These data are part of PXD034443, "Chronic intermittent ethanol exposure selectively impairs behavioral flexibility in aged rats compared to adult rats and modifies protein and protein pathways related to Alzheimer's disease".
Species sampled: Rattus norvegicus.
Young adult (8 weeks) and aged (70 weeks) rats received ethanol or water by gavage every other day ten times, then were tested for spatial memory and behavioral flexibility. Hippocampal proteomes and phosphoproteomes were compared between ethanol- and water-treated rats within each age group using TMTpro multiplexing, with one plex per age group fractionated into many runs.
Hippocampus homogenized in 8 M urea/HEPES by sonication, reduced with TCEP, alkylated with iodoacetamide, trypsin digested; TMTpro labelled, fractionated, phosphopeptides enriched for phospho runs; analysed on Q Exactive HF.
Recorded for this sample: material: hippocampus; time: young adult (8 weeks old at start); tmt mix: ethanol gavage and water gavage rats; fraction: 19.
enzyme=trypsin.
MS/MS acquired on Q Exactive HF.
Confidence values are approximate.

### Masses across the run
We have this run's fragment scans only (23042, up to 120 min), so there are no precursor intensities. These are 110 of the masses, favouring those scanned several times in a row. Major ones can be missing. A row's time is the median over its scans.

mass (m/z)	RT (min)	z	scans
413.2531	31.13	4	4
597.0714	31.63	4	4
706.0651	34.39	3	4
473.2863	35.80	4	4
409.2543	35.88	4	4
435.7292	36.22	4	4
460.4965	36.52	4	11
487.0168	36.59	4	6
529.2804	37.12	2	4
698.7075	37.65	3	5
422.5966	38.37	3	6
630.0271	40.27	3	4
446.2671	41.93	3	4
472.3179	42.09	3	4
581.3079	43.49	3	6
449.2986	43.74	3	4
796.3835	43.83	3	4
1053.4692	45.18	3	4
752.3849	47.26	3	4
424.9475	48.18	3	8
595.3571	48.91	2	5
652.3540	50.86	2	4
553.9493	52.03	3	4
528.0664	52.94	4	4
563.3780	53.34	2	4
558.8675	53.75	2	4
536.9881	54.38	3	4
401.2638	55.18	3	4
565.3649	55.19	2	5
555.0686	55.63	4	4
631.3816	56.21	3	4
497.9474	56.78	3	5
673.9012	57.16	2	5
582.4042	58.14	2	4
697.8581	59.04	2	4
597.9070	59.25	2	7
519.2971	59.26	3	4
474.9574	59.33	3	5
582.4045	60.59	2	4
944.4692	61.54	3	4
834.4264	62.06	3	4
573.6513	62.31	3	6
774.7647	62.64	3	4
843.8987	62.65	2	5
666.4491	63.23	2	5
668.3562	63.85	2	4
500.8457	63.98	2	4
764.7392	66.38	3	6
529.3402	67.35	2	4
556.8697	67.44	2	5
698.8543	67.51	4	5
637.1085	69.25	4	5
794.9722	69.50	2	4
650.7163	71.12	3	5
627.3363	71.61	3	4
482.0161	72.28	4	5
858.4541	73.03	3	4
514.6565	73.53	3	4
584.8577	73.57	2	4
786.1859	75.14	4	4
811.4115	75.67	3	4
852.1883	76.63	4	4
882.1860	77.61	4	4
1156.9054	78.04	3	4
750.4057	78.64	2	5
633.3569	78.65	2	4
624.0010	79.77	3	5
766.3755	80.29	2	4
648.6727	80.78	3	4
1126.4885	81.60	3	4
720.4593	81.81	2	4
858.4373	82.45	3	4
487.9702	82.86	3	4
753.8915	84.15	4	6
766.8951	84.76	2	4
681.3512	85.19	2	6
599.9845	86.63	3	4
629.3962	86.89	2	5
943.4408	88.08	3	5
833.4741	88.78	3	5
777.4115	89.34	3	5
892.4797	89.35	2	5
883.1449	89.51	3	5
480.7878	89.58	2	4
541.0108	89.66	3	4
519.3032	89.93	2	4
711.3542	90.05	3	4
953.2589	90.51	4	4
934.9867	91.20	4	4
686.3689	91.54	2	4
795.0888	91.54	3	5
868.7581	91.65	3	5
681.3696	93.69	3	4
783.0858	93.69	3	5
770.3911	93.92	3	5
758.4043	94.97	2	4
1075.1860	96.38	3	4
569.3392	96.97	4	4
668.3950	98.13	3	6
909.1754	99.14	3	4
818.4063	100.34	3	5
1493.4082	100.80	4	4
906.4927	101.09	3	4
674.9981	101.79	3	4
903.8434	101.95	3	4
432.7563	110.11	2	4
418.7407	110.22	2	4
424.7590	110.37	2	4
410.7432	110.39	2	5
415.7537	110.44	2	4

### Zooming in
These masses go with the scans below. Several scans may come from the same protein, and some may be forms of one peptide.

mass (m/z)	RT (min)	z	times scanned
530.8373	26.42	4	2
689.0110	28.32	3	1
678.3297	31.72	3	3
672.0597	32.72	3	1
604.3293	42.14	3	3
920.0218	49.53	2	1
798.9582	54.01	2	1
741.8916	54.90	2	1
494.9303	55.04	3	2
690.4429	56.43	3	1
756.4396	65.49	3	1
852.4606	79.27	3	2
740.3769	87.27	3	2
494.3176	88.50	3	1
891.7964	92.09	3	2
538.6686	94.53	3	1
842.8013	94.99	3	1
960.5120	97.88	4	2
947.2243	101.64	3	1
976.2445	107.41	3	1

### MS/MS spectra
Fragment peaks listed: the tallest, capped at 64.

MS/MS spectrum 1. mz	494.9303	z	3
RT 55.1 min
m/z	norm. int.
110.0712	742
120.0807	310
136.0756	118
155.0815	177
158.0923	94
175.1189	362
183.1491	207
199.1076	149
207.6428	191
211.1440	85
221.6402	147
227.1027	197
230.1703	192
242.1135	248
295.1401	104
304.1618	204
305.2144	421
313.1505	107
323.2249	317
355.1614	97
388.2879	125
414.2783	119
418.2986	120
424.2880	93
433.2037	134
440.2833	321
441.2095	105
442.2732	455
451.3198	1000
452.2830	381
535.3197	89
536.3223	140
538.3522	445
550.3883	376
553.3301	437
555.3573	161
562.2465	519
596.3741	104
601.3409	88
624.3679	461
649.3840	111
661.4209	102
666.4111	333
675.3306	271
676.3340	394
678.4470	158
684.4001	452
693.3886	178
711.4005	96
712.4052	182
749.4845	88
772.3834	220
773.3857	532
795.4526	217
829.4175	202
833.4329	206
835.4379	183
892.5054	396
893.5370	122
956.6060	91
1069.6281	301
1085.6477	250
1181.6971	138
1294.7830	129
Potential peptides:
  [TMTpro]-FTASPLEEER 99%
Explained peaks: 175.1189 y1 +R; 304.1618 y2 +E; 433.2037 y3 +E; 562.2465 y4 +E; 675.3306 y5 +L; 772.3834 y6 +P; 452.2830 b1 +[TMTpro]-F; 553.3301 b2 +T; 624.3679 b3 +A; 711.4005 b4 +S; 158.0923 y1-NH3; 535.3197 b2-H2O; 693.3886 b4-H2O; 424.2880 a1; 596.3741 a3; 120.0807 immonium F; 305.2144 tag ion

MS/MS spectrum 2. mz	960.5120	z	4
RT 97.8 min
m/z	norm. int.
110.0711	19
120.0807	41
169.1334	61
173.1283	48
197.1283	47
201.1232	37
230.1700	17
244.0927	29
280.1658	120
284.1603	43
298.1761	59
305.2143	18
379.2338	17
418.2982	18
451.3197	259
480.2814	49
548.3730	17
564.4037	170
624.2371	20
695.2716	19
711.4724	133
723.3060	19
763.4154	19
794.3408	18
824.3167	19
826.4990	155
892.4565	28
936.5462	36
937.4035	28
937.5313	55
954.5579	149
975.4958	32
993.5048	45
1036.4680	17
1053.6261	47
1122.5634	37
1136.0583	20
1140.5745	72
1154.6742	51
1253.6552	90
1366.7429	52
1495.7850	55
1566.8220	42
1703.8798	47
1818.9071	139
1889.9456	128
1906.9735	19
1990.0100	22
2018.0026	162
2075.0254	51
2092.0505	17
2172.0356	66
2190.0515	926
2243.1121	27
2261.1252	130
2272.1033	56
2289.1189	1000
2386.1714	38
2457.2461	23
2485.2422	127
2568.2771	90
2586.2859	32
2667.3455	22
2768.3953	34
Potential peptides:
  [TMTpro]-LESEETFILEAHDAQGDVPVTVTVQDFLK[TMTpro] 99%
Explained peaks: 451.3197 y1 +K[TMTpro]; 564.4037 y2 +L; 711.4724 y3 +F; 826.4990 y4 +D; 954.5579 y5 +Q; 1053.6261 y6 +V; 1154.6742 y7 +T; 418.2982 b1 +[TMTpro]-L; 763.4154 b4 +ESE; 892.4565 b5 +E; 993.5048 b6 +T; 1140.5745 b7 +F; 1253.6552 b8 +I; 1366.7429 b9 +L; 1495.7850 b10 +E; 1566.8220 b11 +A; 1703.8798 b12 +H; 1818.9071 b13 +D; 1889.9456 b14 +A; 2018.0026 b15 +Q; 2075.0254 b16 +G; 2190.0515 b17 +D; 2289.1189 b18 +V; 2386.1714 b19 +P; 2485.2422 b20 +V; 2586.2859 b21 +T; 936.5462 y5-H2O; 937.5313 y5-NH3; 975.4958 b6-H2O; 1122.5634 b7-H2O; 2172.0356 b17-H2O; 2272.1033 b18-NH3; 1136.0583 b18-H2O^2+; 2568.2771 b21-H2O; 2667.3455 b22-H2O; 2768.3953 b23-H2O; 1990.0100 a15; 2261.1252 a18; 2457.2461 a20; 169.1334 int(VP-CO); 173.1283 int(VT-CO); 197.1283 int(VP); 201.1232 int(VT); 244.0927 int(QD); 280.1658 int(PVT-H2O); 298.1761 int(PVT); 110.0711 immonium H; 120.0807 immonium F; 305.2143 tag ion

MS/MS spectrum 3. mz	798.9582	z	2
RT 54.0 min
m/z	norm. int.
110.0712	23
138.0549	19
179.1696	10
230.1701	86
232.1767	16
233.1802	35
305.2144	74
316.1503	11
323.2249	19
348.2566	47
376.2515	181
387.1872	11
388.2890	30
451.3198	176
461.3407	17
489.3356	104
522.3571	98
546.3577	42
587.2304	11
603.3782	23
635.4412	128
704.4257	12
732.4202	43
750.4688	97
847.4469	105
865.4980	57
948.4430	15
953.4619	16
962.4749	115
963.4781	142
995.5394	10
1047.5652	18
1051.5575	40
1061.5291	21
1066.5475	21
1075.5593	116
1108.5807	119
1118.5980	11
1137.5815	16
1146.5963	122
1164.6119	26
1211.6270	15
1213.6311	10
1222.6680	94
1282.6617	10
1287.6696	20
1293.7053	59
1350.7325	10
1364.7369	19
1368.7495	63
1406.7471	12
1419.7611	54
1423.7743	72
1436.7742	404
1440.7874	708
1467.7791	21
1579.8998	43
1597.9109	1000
Potential peptides:
  [TMTpro]-ALGGEDDLAK[TMTpro] 99%
Explained peaks: 451.3198 y1 +K[TMTpro]; 522.3571 y2 +A; 635.4412 y3 +L; 750.4688 y4 +D; 865.4980 y5 +D; 1051.5575 y7 +GE; 1108.5807 y8 +G; 376.2515 b1 +[TMTpro]-A; 489.3356 b2 +L; 546.3577 b3 +G; 603.3782 b4 +G; 732.4202 b5 +E; 847.4469 b6 +D; 962.4749 b7 +D; 1075.5593 b8 +L; 1146.5963 b9 +A; 348.2566 a1; 461.3407 a2; 704.4257 a5; 1047.5652 a8; 1118.5980 a9; 305.2144 tag ion

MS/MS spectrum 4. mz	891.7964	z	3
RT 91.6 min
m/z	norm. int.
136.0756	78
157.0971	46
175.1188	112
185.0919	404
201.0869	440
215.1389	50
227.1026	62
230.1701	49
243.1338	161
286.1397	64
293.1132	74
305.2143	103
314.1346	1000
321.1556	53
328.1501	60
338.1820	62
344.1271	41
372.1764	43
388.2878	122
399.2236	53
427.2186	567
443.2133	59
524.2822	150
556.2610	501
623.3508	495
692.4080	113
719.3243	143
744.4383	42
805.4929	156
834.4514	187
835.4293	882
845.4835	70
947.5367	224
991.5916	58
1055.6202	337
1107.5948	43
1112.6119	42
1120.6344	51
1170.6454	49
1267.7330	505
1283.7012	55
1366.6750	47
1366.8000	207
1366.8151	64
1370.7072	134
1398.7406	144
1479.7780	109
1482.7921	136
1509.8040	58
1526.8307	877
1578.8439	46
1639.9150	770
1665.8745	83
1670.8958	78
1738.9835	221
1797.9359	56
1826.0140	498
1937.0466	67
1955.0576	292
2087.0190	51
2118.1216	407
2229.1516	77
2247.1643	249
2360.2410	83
Potential peptides:
  [Acetyl]-AAELEYESVLC[Carbamidomethyl]VK[TMTpro]PDVSVYR 99%
Explained peaks: 175.1188 y1 +R; 338.1820 y2 +Y; 524.2822 y4 +SV; 623.3508 y5 +V; 835.4293 y7 +PD; 1267.7330 y8 +K[TMTpro]; 1366.8000 y9 +V; 1526.8307 y10 +C[Carbamidomethyl]; 1639.9150 y11 +L; 1738.9835 y12 +V; 1826.0140 y13 +S; 1955.0576 y14 +E; 2118.1216 y15 +Y; 2247.1643 y16 +E; 2360.2410 y17 +L; 185.0919 b2 +[Acetyl]-AA; 314.1346 b3 +E; 427.2186 b4 +L; 556.2610 b5 +E; 719.3243 b6 +Y; 321.1556 y2-NH3; 1509.8040 y10-NH3; 1937.0466 y14-H2O; 2229.1516 y16-H2O; 157.0971 a2; 286.1397 a3; 399.2236 a4; 201.0869 int(AE); 215.1389 int(EL-CO); 243.1338 int(EL); 293.1132 int(EY); 372.1764 int(ELE); 443.2133 int(AELE); 692.4080 int(C[Carbamidomethyl]VK[TMTpro]); 805.4929 int(LC[Carbamidomethyl]VK[TMTpro]); 136.0756 immonium Y; 305.2143 tag ion
Likely interfering peptide: [TMTpro]-ELSEALPETPMDPITGVGVVASR/3 at m/z 891.48, with 744.4383 y8; 834.4514 b5; 845.4835 y9; 947.5367 b6; 1055.6202 y11; 1170.6454 y12; 1398.7406 y14

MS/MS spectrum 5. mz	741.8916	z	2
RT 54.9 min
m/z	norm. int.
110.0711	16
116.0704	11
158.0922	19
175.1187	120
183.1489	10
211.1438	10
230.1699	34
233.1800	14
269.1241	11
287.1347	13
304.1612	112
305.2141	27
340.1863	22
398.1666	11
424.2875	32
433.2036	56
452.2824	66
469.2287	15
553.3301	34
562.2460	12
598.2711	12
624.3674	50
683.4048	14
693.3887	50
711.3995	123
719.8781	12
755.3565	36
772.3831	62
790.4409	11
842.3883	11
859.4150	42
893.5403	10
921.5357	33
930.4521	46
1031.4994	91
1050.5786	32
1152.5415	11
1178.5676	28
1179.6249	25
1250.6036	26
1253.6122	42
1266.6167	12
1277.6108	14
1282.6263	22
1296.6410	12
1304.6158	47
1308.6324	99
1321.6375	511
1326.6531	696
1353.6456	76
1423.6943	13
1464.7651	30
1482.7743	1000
Same neutral mass as scan 1, at another charge and at about the same time. Shared peaks include that scan's b2, b3, b4, y1, y2, y3, y4 and y6.
Potential peptides:
  [TMTpro]-FTASPLEEER 99%
Explained peaks: 175.1187 y1 +R; 304.1612 y2 +E; 433.2036 y3 +E; 562.2460 y4 +E; 772.3831 y6 +PL; 859.4150 y7 +S; 930.4521 y8 +A; 1031.4994 y9 +T; 452.2824 b1 +[TMTpro]-F; 553.3301 b2 +T; 624.3674 b3 +A; 711.3995 b4 +S; 921.5357 b6 +PL; 1050.5786 b7 +E; 1179.6249 b8 +E; 158.0922 y1-NH3; 287.1347 y2-NH3; 755.3565 y6-NH3; 842.3883 y7-NH3; 693.3887 b4-H2O; 790.4409 b5-H2O; 424.2875 a1; 683.4048 a4; 893.5403 a6; 1482.7743 prec; 340.1863 int(PLE); 469.2287 int(PLEE); 598.2711 int(PLEEE); 305.2141 tag ion

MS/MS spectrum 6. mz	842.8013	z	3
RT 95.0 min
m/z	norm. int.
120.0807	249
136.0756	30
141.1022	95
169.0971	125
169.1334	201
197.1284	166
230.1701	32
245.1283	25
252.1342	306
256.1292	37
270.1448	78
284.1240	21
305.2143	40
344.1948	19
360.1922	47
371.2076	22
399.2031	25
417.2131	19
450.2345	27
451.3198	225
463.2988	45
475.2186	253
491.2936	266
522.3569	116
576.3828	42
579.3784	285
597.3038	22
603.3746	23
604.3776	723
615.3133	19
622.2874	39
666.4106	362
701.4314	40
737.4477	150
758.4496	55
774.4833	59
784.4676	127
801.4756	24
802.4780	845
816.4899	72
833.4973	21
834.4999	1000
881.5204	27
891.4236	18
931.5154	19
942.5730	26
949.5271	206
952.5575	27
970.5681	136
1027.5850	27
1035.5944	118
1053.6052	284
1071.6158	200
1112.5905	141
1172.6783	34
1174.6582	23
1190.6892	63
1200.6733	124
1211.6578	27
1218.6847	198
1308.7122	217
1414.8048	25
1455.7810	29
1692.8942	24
Potential peptides:
  [TMTpro]-WLPTPATFPVYDPASGAK[TMTpro] 99%
Explained peaks: 451.3198 y1 +K[TMTpro]; 522.3569 y2 +A; 579.3784 y3 +G; 666.4106 y4 +S; 737.4477 y5 +A; 834.4999 y6 +P; 949.5271 y7 +D; 1112.5905 y8 +Y; 1211.6578 y9 +V; 1308.7122 y10 +P; 1455.7810 y11 +F; 491.2936 b1 +[TMTpro]-W; 604.3776 b2 +L; 701.4314 b3 +P; 802.4780 b4 +T; 970.5681 b6 +PA; 1071.6158 b7 +T; 1218.6847 b8 +F; 1414.8048 b10 +PV; 1692.8942 b12 +YD; 816.4899 y6-H2O; 931.5154 y7-H2O; 784.4676 b4-H2O; 881.5204 b5-H2O; 952.5575 b6-H2O; 1053.6052 b7-H2O; 1200.6733 b8-H2O; 463.2988 a1; 576.3828 a2; 774.4833 a4; 942.5730 a6; 1190.6892 a8; 141.1022 int(PA-CO); 169.0971 int(PA); 169.1334 int(PV-CO); 197.1284 int(PV); 245.1283 int(FP); 252.1342 int(TPA-H2O); 256.1292 int(PAS); 270.1448 int(TPA); 284.1240 int(DPA); 344.1948 int(FPV); 360.1922 int(PVY); 417.2131 int(PATF); 475.2186 int(PVYD); 615.3133 int(PTPATF); 120.0807 immonium F; 136.0756 immonium Y; 305.2143 tag ion

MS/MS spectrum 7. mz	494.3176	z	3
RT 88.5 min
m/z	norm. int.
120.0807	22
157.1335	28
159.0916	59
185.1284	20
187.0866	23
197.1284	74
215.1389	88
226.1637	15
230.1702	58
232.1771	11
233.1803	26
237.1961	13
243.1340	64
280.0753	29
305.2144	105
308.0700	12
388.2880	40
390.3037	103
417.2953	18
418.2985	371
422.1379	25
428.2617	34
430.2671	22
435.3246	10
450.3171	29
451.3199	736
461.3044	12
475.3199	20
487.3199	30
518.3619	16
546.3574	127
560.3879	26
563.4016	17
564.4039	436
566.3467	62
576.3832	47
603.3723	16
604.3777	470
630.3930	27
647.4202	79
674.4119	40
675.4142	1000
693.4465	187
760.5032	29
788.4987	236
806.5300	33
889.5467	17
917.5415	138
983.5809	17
Potential peptides:
  [TMTpro]-IWALELK[TMTpro] 99%
Explained peaks: 451.3199 y1 +K[TMTpro]; 226.1637 y1^2+; 564.4039 y2 +L; 693.4465 y3 +E; 806.5300 y4 +L; 418.2985 b1 +[TMTpro]-I; 604.3777 b2 +W; 675.4142 b3 +A; 788.4987 b4 +L; 917.5415 b5 +E; 390.3037 a1; 576.3832 a2; 647.4202 a3; 760.5032 a4; 889.5467 a5; 157.1335 int(AL-CO); 185.1284 int(AL); 215.1389 int(LE-CO); 243.1340 int(LE); 159.0916 immonium W; 305.2144 tag ion

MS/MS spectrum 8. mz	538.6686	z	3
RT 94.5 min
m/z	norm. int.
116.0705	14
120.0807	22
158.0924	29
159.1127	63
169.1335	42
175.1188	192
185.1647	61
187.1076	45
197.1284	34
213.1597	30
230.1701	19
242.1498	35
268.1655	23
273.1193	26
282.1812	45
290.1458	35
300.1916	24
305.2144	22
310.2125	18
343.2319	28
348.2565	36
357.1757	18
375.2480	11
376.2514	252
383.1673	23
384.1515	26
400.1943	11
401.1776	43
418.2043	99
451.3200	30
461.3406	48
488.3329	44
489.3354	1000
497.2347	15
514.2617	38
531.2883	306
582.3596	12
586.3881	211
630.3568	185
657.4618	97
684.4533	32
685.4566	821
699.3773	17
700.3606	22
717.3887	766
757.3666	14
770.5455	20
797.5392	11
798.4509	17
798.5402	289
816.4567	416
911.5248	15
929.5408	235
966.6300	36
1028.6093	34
Potential peptides:
  [TMTpro]-AIPVLVSVLQDR 99%
Explained peaks: 175.1188 y1 +R; 290.1458 y2 +D; 418.2043 y3 +Q; 531.2883 y4 +L; 630.3568 y5 +V; 717.3887 y6 +S; 816.4567 y7 +V; 929.5408 y8 +L; 1028.6093 y9 +V; 376.2514 b1 +[TMTpro]-A; 489.3354 b2 +I; 586.3881 b3 +P; 685.4566 b4 +V; 798.5402 b5 +L; 158.0924 y1-NH3; 273.1193 y2-NH3; 400.1943 y3-H2O; 401.1776 y3-NH3; 514.2617 y4-NH3; 699.3773 y6-H2O; 700.3606 y6-NH3; 798.4509 y7-H2O; 911.5248 y8-H2O; 966.6300 b7-H2O; 348.2565 a1; 461.3406 a2; 657.4618 a4; 770.5455 a5; 159.1127 int(VS-CO); 169.1335 int(PV-CO); 185.1647 int(VL-CO); 187.1076 int(VS); 197.1284 int(PV); 213.1597 int(VL); 242.1498 int(LQ); 282.1812 int(LVS-H2O); 300.1916 int(LVS); 310.2125 int(IPV); 357.1757 int(LQD); 305.2144 tag ion

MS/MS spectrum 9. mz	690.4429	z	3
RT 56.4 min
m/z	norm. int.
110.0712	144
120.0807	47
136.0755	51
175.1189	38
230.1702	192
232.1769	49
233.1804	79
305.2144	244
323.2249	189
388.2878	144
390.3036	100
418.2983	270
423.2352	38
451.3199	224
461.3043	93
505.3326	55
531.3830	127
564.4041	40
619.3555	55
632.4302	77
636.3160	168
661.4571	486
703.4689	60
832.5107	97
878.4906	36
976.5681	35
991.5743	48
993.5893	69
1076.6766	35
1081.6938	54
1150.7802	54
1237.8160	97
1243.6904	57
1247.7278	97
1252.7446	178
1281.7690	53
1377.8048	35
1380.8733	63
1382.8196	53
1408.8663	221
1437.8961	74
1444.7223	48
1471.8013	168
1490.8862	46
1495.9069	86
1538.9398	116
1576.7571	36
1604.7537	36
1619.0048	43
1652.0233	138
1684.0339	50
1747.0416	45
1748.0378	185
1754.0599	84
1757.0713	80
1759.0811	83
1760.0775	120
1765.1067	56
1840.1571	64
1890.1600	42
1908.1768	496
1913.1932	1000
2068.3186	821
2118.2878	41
Potential peptides:
  [TMTpro]-IITAESGK[TMTpro]PLK[TMTpro] 99%
Explained peaks: 451.3199 y1 +K[TMTpro]; 564.4041 y2 +L; 661.4571 y3 +P; 1150.7802 y5 +GK[TMTpro]; 1237.8160 y6 +S; 1437.8961 y8 +AE; 1538.9398 y9 +T; 1652.0233 y10 +I; 418.2983 b1 +[TMTpro]-I; 531.3830 b2 +I; 632.4302 b3 +T; 703.4689 b4 +A; 832.5107 b5 +E; 976.5681 b7 +SG; 1408.8663 b8 +K[TMTpro]; 1619.0048 b10 +PL; 390.3036 a1; 1380.8733 a8; 305.2144 tag ion

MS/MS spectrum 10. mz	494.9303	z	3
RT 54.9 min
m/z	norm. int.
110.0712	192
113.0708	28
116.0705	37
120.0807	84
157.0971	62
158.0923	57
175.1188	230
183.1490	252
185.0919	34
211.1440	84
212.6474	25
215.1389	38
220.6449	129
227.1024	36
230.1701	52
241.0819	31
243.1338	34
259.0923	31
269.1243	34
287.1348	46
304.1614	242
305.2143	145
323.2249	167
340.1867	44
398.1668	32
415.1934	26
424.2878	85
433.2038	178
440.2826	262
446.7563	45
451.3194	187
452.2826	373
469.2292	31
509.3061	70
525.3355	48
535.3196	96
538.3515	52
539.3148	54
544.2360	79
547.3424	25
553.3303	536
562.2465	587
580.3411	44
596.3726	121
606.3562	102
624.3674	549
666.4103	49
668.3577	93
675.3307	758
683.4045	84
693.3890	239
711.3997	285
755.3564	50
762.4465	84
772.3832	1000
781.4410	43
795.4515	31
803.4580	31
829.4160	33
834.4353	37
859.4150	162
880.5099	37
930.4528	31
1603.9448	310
Same precursor as scan 1 and at about the same time. The peaks in common include that scan's b3, b4, y1, y2, y3, y4, y5 and y6.
Potential peptides:
  [TMTpro]-FTASPLEEER 99%
Explained peaks: 175.1188 y1 +R; 304.1614 y2 +E; 433.2038 y3 +E; 562.2465 y4 +E; 675.3307 y5 +L; 772.3832 y6 +P; 859.4150 y7 +S; 930.4528 y8 +A; 452.2826 b1 +[TMTpro]-F; 553.3303 b2 +T; 624.3674 b3 +A; 711.3997 b4 +S; 158.0923 y1-NH3; 287.1348 y2-NH3; 415.1934 y3-H2O; 544.2360 y4-H2O; 755.3564 y6-NH3; 535.3196 b2-H2O; 606.3562 b3-H2O; 693.3890 b4-H2O; 424.2878 a1; 525.3355 a2; 596.3726 a3; 683.4045 a4; 157.0971 int(SP-CO); 183.1490 int(PL-CO); 185.0919 int(SP); 211.1440 int(PL); 215.1389 int(LE-CO); 241.0819 int(EE-H2O); 243.1338 int(LE); 259.0923 int(EE); 340.1867 int(PLE); 469.2292 int(PLEE); 120.0807 immonium F; 305.2143 tag ion

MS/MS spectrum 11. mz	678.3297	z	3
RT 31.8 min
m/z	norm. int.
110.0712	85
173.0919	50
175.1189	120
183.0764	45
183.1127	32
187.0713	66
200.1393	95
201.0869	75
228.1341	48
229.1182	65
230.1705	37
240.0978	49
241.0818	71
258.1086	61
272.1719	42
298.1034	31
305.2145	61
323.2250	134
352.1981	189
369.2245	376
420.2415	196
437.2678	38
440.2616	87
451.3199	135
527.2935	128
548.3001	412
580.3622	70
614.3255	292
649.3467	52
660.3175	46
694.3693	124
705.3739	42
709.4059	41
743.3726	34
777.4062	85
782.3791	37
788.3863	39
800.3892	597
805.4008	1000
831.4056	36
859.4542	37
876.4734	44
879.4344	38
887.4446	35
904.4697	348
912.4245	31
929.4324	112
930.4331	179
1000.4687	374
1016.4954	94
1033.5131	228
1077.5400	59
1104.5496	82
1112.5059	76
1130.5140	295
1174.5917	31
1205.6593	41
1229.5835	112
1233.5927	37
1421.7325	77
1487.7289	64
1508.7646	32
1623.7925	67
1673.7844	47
Potential peptides:
  [TMTpro]-DQEQVEAEGESSAPPR 99%
Explained peaks: 175.1189 y1 +R; 272.1719 y2 +P; 369.2245 y3 +P; 440.2616 y4 +A; 527.2935 y5 +S; 614.3255 y6 +S; 743.3726 y7 +E; 800.3892 y8 +G; 929.4324 y9 +E; 1000.4687 y10 +A; 420.2415 b1 +[TMTpro]-D; 548.3001 b2 +Q; 805.4008 b4 +EQ; 904.4697 b5 +V; 1033.5131 b6 +E; 1104.5496 b7 +A; 1233.5927 b8 +E; 352.1981 y3-NH3; 782.3791 y8-H2O; 660.3175 b3-NH3; 887.4446 b5-NH3; 649.3467 a3; 777.4062 a4; 876.4734 a5; 173.0919 int(EA-CO); 183.0764 int(EA-H2O); 187.0713 int(EG); 200.1393 int(QV-CO); 201.0869 int(EA); 228.1341 int(QV); 229.1182 int(VE); 240.0978 int(QE-H2O); 258.1086 int(QE); 305.2145 tag ion

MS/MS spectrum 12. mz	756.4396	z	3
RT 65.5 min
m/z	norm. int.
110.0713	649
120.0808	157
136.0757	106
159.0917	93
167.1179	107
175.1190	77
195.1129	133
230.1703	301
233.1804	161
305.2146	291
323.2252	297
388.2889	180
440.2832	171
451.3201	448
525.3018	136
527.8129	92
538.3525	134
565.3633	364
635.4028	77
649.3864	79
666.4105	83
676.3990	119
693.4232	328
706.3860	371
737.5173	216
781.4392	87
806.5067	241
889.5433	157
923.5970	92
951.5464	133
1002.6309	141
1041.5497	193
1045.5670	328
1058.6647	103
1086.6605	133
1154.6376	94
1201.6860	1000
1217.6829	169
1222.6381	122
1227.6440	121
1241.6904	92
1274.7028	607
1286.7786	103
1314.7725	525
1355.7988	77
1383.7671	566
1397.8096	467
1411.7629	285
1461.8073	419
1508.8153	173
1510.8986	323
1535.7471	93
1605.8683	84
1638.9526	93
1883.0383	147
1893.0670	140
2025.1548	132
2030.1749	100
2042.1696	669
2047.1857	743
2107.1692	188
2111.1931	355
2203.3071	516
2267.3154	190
Potential peptides:
  [TMTpro]-K[TMTpro]WYDLM[Oxidation]IQNK[TMTpro] 99%
Explained peaks: 451.3201 y1 +K[TMTpro]; 565.3633 y2 +N; 693.4232 y3 +Q; 806.5067 y4 +I; 737.5173 b1 +[TMTpro]-K[TMTpro]; 923.5970 b2 +W; 1086.6605 b3 +Y; 1201.6860 b4 +D; 1314.7725 b5 +L; 1461.8073 b6 +M[Oxidation]; 676.3990 y3-NH3; 889.5433 y5-CH4SO; 1002.6309 y6-CH4SO; 525.3018 y6-NH3^2+; 1397.8096 b6-CH4SO; 1510.8986 b7-CH4SO; 1638.9526 b8-CH4SO; 1058.6647 a3; 1286.7786 a5; 2267.3154 prec; 136.0757 immonium Y; 159.0917 immonium W; 305.2146 tag ion

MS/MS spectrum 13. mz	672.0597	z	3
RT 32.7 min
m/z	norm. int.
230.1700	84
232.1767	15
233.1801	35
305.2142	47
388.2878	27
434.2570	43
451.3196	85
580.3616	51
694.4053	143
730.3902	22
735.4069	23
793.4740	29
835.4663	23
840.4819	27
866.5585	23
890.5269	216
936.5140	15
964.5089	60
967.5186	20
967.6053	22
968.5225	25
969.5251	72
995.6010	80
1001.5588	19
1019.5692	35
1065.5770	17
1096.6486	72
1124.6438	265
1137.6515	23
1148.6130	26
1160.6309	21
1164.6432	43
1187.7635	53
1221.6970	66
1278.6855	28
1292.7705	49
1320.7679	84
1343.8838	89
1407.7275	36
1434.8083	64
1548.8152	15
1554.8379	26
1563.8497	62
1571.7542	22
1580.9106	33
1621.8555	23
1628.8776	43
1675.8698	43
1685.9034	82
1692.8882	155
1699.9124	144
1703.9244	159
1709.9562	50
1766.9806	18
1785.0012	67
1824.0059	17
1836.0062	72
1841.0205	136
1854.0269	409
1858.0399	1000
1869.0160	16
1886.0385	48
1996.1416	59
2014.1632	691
Potential peptides:
  [TMTpro]-EK[TMTpro]EEPVNEK[TMTpro] 99%
Explained peaks: 451.3196 y1 +K[TMTpro]; 580.3616 y2 +E; 694.4053 y3 +N; 793.4740 y4 +V; 890.5269 y5 +P; 1019.5692 y6 +E; 1148.6130 y7 +E; 1580.9106 y8 +K[TMTpro]; 434.2570 b1 +[TMTpro]-E; 866.5585 b2 +K[TMTpro]; 995.6010 b3 +E; 1124.6438 b4 +E; 1221.6970 b5 +P; 1320.7679 b6 +V; 1434.8083 b7 +N; 1563.8497 b8 +E; 1001.5588 y6-H2O; 967.6053 a3; 1096.6486 a4; 1292.7705 a6; 2014.1632 prec; 305.2142 tag ion

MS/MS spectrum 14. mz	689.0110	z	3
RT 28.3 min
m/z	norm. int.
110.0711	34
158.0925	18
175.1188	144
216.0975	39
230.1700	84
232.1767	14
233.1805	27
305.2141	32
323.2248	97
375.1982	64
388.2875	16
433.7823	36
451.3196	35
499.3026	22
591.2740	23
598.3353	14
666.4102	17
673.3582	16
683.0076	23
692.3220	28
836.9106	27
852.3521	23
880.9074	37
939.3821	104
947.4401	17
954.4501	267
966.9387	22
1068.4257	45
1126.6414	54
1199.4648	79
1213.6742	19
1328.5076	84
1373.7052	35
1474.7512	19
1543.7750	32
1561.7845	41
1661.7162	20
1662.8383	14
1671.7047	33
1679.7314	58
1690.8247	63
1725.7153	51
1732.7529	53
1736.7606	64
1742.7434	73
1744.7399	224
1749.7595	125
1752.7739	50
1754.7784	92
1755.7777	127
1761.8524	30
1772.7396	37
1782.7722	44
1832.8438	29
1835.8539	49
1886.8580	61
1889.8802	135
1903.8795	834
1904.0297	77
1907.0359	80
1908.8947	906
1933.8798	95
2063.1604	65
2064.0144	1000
Potential peptides:
  [TMTpro]-K[TMTpro]EMESC[Carbamidomethyl]TSEAER 99%
Explained peaks: 175.1188 y1 +R; 375.1982 y3 +AE; 591.2740 y5 +SE; 692.3220 y6 +T; 852.3521 y7 +C[Carbamidomethyl]; 939.3821 y8 +S; 1068.4257 y9 +E; 1199.4648 y10 +M; 1328.5076 y11 +E; 433.7823 b2^2+ +[TMTpro]-K[TMTpro]E; 499.3026 b3^2+ +M; 1126.6414 b4 +E; 1213.6742 b5 +S; 1373.7052 b6 +C[Carbamidomethyl]; 1474.7512 b7 +T; 1561.7845 b8 +S; 1690.8247 b9 +E; 1761.8524 b10 +A; 158.0925 y1-NH3; 598.3353 b5-H2O^2+; 1543.7750 b8-H2O; 836.9106 b9-H2O^2+; 1662.8383 a9; 683.0076 prec-H2O^3+; 305.2141 tag ion

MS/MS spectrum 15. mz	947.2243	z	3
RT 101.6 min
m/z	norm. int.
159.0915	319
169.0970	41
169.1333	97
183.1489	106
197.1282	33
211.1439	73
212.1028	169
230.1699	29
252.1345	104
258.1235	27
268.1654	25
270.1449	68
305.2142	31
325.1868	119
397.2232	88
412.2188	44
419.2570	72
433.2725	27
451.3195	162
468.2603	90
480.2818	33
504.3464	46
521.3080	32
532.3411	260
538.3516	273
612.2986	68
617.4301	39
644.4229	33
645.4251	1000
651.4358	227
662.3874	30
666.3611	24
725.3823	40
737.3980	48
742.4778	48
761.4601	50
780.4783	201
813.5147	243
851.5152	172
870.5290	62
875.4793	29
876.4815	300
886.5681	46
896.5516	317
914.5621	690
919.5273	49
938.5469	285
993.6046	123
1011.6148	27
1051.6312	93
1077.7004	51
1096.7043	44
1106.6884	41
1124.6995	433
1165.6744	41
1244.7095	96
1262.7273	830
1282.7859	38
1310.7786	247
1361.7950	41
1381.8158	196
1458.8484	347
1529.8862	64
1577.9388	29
Potential peptides:
  [TMTpro]-NILPATPIWAPVPNLSAELSK[TMTpro] 99%
Explained peaks: 451.3195 y1 +K[TMTpro]; 538.3516 y2 +S; 651.4358 y3 +L; 780.4783 y4 +E; 851.5152 y5 +A; 938.5469 y6 +S; 1051.6312 y7 +L; 1165.6744 y8 +N; 1262.7273 y9 +P; 1361.7950 y10 +V; 1458.8484 y11 +P; 1529.8862 y12 +A; 419.2570 b1 +[TMTpro]-N; 532.3411 b2 +I; 645.4251 b3 +L; 742.4778 b4 +P; 813.5147 b5 +A; 914.5621 b6 +T; 1011.6148 b7 +P; 1124.6995 b8 +I; 1310.7786 b9 +W; 1381.8158 b10 +A; 1577.9388 b12 +PV; 1244.7095 y9-H2O; 896.5516 b6-H2O; 993.6046 b7-H2O; 1106.6884 b8-H2O; 504.3464 a2; 617.4301 a3; 886.5681 a6; 1096.7043 a8; 1282.7859 a9; 169.0970 int(PA); 169.1333 int(PV-CO); 183.1489 int(LP-CO); 197.1282 int(PV); 211.1439 int(LP); 212.1028 int(PN); 252.1345 int(PAT-H2O); 258.1235 int(WA); 268.1654 int(APV); 270.1449 int(PAT); 325.1868 int(PNL); 397.2232 int(PIW); 412.2188 int(PNLS); 468.2603 int(PIWA); 480.2818 int(PATPI); 521.3080 int(PVPNL); 612.2986 int(PNLSAE); 666.3611 int(PATPIW); 159.0915 immonium W; 305.2142 tag ion

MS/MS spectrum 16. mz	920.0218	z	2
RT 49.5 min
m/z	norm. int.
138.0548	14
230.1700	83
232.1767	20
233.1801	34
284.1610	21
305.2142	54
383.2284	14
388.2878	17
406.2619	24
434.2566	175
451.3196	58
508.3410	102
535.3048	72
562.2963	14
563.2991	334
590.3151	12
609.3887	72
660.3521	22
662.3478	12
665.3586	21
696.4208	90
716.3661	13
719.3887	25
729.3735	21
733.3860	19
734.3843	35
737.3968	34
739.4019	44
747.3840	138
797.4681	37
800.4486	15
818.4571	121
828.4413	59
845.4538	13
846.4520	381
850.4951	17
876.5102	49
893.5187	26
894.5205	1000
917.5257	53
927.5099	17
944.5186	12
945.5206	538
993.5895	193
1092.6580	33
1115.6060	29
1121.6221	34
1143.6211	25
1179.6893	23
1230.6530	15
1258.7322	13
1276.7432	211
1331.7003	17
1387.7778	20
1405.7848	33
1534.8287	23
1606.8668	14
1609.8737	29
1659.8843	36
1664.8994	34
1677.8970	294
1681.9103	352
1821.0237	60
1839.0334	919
Potential peptides:
  [TMTpro]-EEPSVVPTSTGK[TMTpro] 99%
Explained peaks: 451.3196 y1 +K[TMTpro]; 508.3410 y2 +G; 609.3887 y3 +T; 696.4208 y4 +S; 797.4681 y5 +T; 894.5205 y6 +P; 993.5895 y7 +V; 1092.6580 y8 +V; 1179.6893 y9 +S; 1276.7432 y10 +P; 1405.7848 y11 +E; 434.2566 b1 +[TMTpro]-E; 563.2991 b2 +E; 660.3521 b3 +P; 747.3840 b4 +S; 846.4520 b5 +V; 945.5206 b6 +V; 1143.6211 b8 +PT; 1230.6530 b9 +S; 1331.7003 b10 +T; 876.5102 y6-H2O; 1258.7322 y10-H2O; 1387.7778 y11-H2O; 729.3735 b4-H2O; 828.4413 b5-H2O; 927.5099 b6-H2O; 406.2619 a1; 535.3048 a2; 719.3887 a4; 818.4571 a5; 917.5257 a6; 1839.0334 prec; 284.1610 int(PSV); 383.2284 int(PSVV); 305.2142 tag ion

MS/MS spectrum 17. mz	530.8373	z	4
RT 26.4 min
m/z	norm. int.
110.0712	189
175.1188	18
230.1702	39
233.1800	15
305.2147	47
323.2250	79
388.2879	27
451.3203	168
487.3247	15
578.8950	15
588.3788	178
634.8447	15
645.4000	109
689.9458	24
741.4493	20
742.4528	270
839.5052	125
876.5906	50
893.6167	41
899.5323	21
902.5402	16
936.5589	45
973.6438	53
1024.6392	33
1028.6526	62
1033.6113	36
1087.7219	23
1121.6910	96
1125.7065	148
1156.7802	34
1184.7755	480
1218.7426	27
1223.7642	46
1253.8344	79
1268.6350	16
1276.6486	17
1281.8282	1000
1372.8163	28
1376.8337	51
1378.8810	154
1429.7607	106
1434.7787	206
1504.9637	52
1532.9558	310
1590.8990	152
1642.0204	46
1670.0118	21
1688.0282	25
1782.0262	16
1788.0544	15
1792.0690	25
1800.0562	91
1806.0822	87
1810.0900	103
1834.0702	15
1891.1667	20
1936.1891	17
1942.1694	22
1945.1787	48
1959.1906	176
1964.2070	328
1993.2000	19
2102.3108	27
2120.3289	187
Potential peptides:
  [TMTpro]-K[TMTpro]RPPPPPPGHK[TMTpro] 99%
Explained peaks: 451.3203 y1 +K[TMTpro]; 588.3788 y2 +H; 645.4000 y3 +G; 742.4528 y4 +P; 839.5052 y5 +P; 936.5589 y6 +P; 1033.6113 y7 +P; 893.6167 b2 +[TMTpro]-K[TMTpro]R; 1087.7219 b4 +PP; 1184.7755 b5 +P; 1281.8282 b6 +P; 1378.8810 b7 +P; 689.9458 b7^2+; 1532.9558 b9 +PG; 1670.0118 b10 +H; 876.5906 b2-NH3; 973.6438 b3-NH3; 487.3247 b3-NH3^2+; 1156.7802 a5; 1253.8344 a6; 1504.9637 a9; 1642.0204 a10; 2120.3289 prec; 110.0712 immonium H; 305.2147 tag ion

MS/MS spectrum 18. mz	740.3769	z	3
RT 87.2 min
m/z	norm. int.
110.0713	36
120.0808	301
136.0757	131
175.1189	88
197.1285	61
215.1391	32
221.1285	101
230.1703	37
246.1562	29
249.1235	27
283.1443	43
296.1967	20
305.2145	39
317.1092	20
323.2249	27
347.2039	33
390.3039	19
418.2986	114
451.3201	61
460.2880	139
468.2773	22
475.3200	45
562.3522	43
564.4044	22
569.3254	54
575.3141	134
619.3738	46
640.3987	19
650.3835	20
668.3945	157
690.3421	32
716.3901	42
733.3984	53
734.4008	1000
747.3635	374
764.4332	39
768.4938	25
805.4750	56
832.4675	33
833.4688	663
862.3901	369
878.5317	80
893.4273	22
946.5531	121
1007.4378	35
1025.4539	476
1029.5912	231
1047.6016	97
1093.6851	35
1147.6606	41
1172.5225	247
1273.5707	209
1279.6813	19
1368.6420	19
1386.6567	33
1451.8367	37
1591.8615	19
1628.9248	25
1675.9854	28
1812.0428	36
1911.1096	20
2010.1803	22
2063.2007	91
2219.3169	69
Potential peptides:
  [TMTpro]-IGSGDVLTFYDGDDLTAR 99%
Explained peaks: 175.1189 y1 +R; 246.1562 y2 +A; 347.2039 y3 +T; 460.2880 y4 +L; 575.3141 y5 +D; 690.3421 y6 +D; 747.3635 y7 +G; 862.3901 y8 +D; 1025.4539 y9 +Y; 1172.5225 y10 +F; 1273.5707 y11 +T; 1386.6567 y12 +L; 418.2986 b1 +[TMTpro]-I; 475.3200 b2 +G; 562.3522 b3 +S; 619.3738 b4 +G; 734.4008 b5 +D; 833.4688 b6 +V; 946.5531 b7 +L; 1047.6016 b8 +T; 1007.4378 y9-H2O; 1368.6420 y12-H2O; 716.3901 b5-H2O; 1029.5912 b8-H2O; 390.3039 a1; 805.4750 a6; 197.1285 int(LT-H2O); 215.1391 int(LT); 221.1285 int(TF-CO); 249.1235 int(TF); 317.1092 int(GSGD); 120.0808 immonium F; 136.0757 immonium Y; 305.2145 tag ion

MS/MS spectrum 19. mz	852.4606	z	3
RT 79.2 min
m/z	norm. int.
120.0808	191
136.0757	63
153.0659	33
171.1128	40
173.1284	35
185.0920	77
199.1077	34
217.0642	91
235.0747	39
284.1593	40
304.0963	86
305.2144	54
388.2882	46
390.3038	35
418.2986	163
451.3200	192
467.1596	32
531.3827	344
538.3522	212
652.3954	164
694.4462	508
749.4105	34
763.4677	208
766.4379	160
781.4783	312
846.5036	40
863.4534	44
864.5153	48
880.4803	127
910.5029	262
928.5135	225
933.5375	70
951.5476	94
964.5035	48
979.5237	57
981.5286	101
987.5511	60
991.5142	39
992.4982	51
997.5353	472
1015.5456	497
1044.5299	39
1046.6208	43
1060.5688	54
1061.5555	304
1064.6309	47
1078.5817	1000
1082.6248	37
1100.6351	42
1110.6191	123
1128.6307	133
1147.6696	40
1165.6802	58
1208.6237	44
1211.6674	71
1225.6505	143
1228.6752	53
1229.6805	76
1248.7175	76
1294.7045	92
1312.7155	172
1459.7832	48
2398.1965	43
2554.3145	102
Potential peptides:
  [TMTpro]-LIYSM[Oxidation]SLTTFPTNNNSK[TMTpro] 99%
Explained peaks: 451.3200 y1 +K[TMTpro]; 538.3522 y2 +S; 652.3954 y3 +N; 766.4379 y4 +N; 880.4803 y5 +N; 981.5286 y6 +T; 1078.5817 y7 +P; 1225.6505 y8 +F; 418.2986 b1 +[TMTpro]-L; 531.3827 b2 +I; 694.4462 b3 +Y; 781.4783 b4 +S; 928.5135 b5 +M[Oxidation]; 1015.5456 b6 +S; 1128.6307 b7 +L; 1229.6805 b8 +T; 749.4105 y4-NH3; 863.4534 y5-NH3; 964.5035 y6-NH3; 1060.5688 y7-H2O; 1061.5555 y7-NH3; 1208.6237 y8-NH3; 763.4677 b4-H2O; 864.5153 b5-CH4SO; 910.5029 b5-H2O; 951.5476 b6-CH4SO; 997.5353 b6-H2O; 1064.6309 b7-CH4SO; 1110.6191 b7-H2O; 1165.6802 b8-CH4SO; 1211.6674 b8-H2O; 1312.7155 b9-H2O; 1459.7832 b10-H2O; 390.3038 a1; 987.5511 a6; 1100.6351 a7; 171.1128 int(PT-CO); 199.1077 int(PT); 217.0642 int(SM[Oxidation]-H2O); 235.0747 int(SM[Oxidation]); 120.0808 immonium F; 136.0757 immonium Y; 305.2144 tag ion

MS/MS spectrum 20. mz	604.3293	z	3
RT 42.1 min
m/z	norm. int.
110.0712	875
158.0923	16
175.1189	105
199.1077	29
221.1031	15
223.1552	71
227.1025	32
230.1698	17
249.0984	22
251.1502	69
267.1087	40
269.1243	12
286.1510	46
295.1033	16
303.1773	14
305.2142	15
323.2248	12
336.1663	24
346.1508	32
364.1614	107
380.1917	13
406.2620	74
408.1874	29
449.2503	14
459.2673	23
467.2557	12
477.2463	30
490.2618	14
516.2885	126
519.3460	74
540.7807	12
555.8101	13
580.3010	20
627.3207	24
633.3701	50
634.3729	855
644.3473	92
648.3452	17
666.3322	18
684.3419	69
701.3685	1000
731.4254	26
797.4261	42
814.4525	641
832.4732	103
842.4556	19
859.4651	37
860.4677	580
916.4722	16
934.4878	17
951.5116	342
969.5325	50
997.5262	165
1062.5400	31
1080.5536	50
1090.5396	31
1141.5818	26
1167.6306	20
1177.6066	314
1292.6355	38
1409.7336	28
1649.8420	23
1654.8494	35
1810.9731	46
Potential peptides:
  [TMTpro]-TLDPEHLGQGGVQR 99%
Explained peaks: 175.1189 y1 +R; 303.1773 y2 +Q; 459.2673 y4 +GV; 516.2885 y5 +G; 644.3473 y6 +Q; 701.3685 y7 +G; 814.4525 y8 +L; 951.5116 y9 +H; 1080.5536 y10 +E; 540.7807 y10^2+; 1177.6066 y11 +P; 1292.6355 y12 +D; 406.2620 b1 +[TMTpro]-T; 519.3460 b2 +L; 634.3729 b3 +D; 731.4254 b4 +P; 860.4677 b5 +E; 997.5262 b6 +H; 555.8101 b7^2+ +L; 1167.6306 b8 +G; 648.3452 b9^2+ +Q; 1409.7336 b11 +GG; 158.0923 y1-NH3; 286.1510 y2-NH3; 627.3207 y6-NH3; 684.3419 y7-NH3; 797.4261 y8-NH3; 934.4878 y9-NH3; 1062.5400 y10-H2O; 580.3010 y11-H2O^2+; 842.4556 b5-H2O; 490.2618 b6-H2O^2+; 832.4732 a5; 969.5325 a6; 1810.9731 prec; 199.1077 int(PE-CO); 223.1552 int(HL-CO); 227.1025 int(PE); 249.0984 int(EH-H2O); 251.1502 int(HL); 267.1087 int(EH); 346.1508 int(PEH-H2O); 364.1614 int(PEH); 380.1917 int(EHL); 477.2463 int(PEHL); 110.0712 immonium H; 305.2142 tag ion

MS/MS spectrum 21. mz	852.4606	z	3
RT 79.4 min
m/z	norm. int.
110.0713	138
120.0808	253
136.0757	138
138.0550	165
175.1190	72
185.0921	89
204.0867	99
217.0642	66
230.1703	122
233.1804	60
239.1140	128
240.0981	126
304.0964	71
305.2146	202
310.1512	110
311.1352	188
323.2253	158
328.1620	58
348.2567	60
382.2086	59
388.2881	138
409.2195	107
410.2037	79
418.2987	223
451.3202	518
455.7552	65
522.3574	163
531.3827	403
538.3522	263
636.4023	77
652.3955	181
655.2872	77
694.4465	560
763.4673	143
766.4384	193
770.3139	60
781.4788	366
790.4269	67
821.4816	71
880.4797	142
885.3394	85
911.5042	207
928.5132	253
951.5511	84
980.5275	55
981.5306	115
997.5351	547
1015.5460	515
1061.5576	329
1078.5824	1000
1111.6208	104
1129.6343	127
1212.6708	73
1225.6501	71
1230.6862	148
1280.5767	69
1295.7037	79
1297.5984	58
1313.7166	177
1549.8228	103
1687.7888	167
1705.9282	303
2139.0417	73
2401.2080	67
The same precursor as scan 19 and at about the same time. Recurring here: that scan's y1, y2, y3, y4, y5, y6, y7 and y8.
Potential peptides:
  [TMTpro]-LIYSM[Oxidation]SLTTFPTNNNSK[TMTpro] 99%
Explained peaks: 451.3202 y1 +K[TMTpro]; 538.3522 y2 +S; 652.3955 y3 +N; 766.4384 y4 +N; 880.4797 y5 +N; 981.5306 y6 +T; 1078.5824 y7 +P; 1225.6501 y8 +F; 418.2987 b1 +[TMTpro]-L; 531.3827 b2 +I; 694.4465 b3 +Y; 781.4788 b4 +S; 928.5132 b5 +M[Oxidation]; 1015.5460 b6 +S; 1061.5576 y7-NH3; 763.4673 b4-H2O; 951.5511 b6-CH4SO; 997.5351 b6-H2O; 120.0808 immonium F; 136.0757 immonium Y; 305.2146 tag ion

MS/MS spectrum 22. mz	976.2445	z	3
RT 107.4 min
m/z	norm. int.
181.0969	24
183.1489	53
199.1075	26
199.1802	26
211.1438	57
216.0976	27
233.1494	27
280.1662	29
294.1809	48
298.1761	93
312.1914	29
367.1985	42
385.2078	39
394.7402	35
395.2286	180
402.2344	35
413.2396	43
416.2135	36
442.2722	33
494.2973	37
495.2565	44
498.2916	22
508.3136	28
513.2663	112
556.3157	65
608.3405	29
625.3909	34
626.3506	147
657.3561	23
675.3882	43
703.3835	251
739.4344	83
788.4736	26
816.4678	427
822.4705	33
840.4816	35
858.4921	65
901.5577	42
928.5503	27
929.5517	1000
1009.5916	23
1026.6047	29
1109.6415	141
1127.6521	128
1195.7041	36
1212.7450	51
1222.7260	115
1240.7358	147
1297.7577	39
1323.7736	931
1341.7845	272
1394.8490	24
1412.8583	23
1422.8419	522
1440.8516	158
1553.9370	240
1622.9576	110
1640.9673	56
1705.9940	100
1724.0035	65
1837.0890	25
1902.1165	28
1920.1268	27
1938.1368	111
Potential peptides:
  [TMTpro]-HNFILPTLTVLSTLTLPLSSQLIT 99%
Explained peaks: 233.1494 y2 +IT; 858.4921 y8; 442.2722 b1 +[TMTpro]-H; 556.3157 b2 +N; 703.3835 b3 +F; 816.4678 b4 +I; 929.5517 b5 +L; 1026.6047 b6 +P; 1127.6521 b7 +T; 1240.7358 b8 +L; 1341.7845 b9 +T; 1440.8516 b10 +V; 1553.9370 b11 +L; 1640.9673 b12 +S; 840.4816 y8-H2O; 1109.6415 b7-H2O; 1222.7260 b8-H2O; 1323.7736 b9-H2O; 1422.8419 b10-H2O; 1622.9576 b12-H2O; 1724.0035 b13-H2O; 1837.0890 b14-H2O; 1938.1368 b15-H2O; 675.3882 a3; 788.4736 a4; 901.5577 a5; 1212.7450 a8; 1412.8583 a10; 181.0969 int(PT-H2O); 183.1489 int(LP-CO); 199.1075 int(PT); 211.1438 int(LP); 216.0976 int(SQ); 280.1662 int(PLS-H2O); 294.1809 int(LPT-H2O); 298.1761 int(PLS); 312.1914 int(LPT); 385.2078 int(PLSS); 413.2396 int(PTLT); 416.2135 int(LSSQ); 513.2663 int(PLSSQ); 625.3909 int(PTLTVL); 626.3506 int(PLSSQL)

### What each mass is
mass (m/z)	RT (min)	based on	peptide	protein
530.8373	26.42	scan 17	[TMTpro]-K[TMTpro]RPPPPPPGHK[TMTpro]	Asap1
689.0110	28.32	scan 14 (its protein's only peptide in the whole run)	[TMTpro]-K[TMTpro]EMESC[Carbamidomethyl]TSEAER	Prodh (rests on one peptide)
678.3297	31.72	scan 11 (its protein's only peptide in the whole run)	[TMTpro]-DQEQVEAEGESSAPPR	Dda1 (rests on one peptide)
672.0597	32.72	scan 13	[TMTpro]-EK[TMTpro]EEPVNEK[TMTpro]	Afg3l2
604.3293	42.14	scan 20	[TMTpro]-TLDPEHLGQGGVQR	a variant or close relative of C3
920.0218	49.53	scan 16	[TMTpro]-EEPSVVPTSTGK[TMTpro]	Ndufaf2
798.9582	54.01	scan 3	[TMTpro]-ALGGEDDLAK[TMTpro]	Mtmr12
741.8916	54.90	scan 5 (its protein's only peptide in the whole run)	[TMTpro]-FTASPLEEER	Blvra (rests on one peptide)
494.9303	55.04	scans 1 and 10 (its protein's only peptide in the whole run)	[TMTpro]-FTASPLEEER	Blvra (rests on one peptide)
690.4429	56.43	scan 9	[TMTpro]-IITAESGK[TMTpro]PLK[TMTpro]	Aldh5a1
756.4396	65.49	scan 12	[TMTpro]-K[TMTpro]WYDLM[Oxidation]IQNK[TMTpro]	Aldh5a1
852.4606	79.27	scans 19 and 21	[TMTpro]-LIYSM[Oxidation]SLTTFPTNNNSK[TMTpro]	ND2
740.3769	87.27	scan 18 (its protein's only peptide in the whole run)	[TMTpro]-IGSGDVLTFYDGDDLTAR	Sez6 (rests on one peptide)
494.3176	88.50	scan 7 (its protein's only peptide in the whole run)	[TMTpro]-IWALELK[TMTpro]	Wsb2 (rests on one peptide)
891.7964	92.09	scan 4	[Acetyl]-AAELEYESVLC[Carbamidomethyl]VK[TMTpro]PDVSVYR	Necap1
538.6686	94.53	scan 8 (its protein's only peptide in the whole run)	[TMTpro]-AIPVLVSVLQDR	Dohh (rests on one peptide)
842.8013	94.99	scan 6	[TMTpro]-WLPTPATFPVYDPASGAK[TMTpro]	Aldh5a1
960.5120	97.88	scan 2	[TMTpro]-LESEETFILEAHDAQGDVPVTVTVQDFLK[TMTpro]	C3
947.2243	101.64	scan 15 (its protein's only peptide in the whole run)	[TMTpro]-NILPATPIWAPVPNLSAELSK[TMTpro]	Sec24b (rests on one peptide)
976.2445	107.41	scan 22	[TMTpro]-HNFILPTLTVLSTLTLPLSSQLIT	ND2

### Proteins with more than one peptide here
- Scans 2 and 20: 2 peptides of Complement C3 (C3, P01026) or of its close relatives.
- Scans 6, 9 and 12: 3 peptides of Succinate-semialdehyde dehydrogenase, mitochondrial (Aldh5a1, P51650). These scans cover residues 57-74, 114-123 and 129-139 of its 523 residues.
- Scans 19, 21 and 22: 2 peptides of NADH-ubiquinone oxidoreductase chain 2 (ND2, Q5UAJ8). These scans cover residues 296-312 and 322-345 of its 345 residues.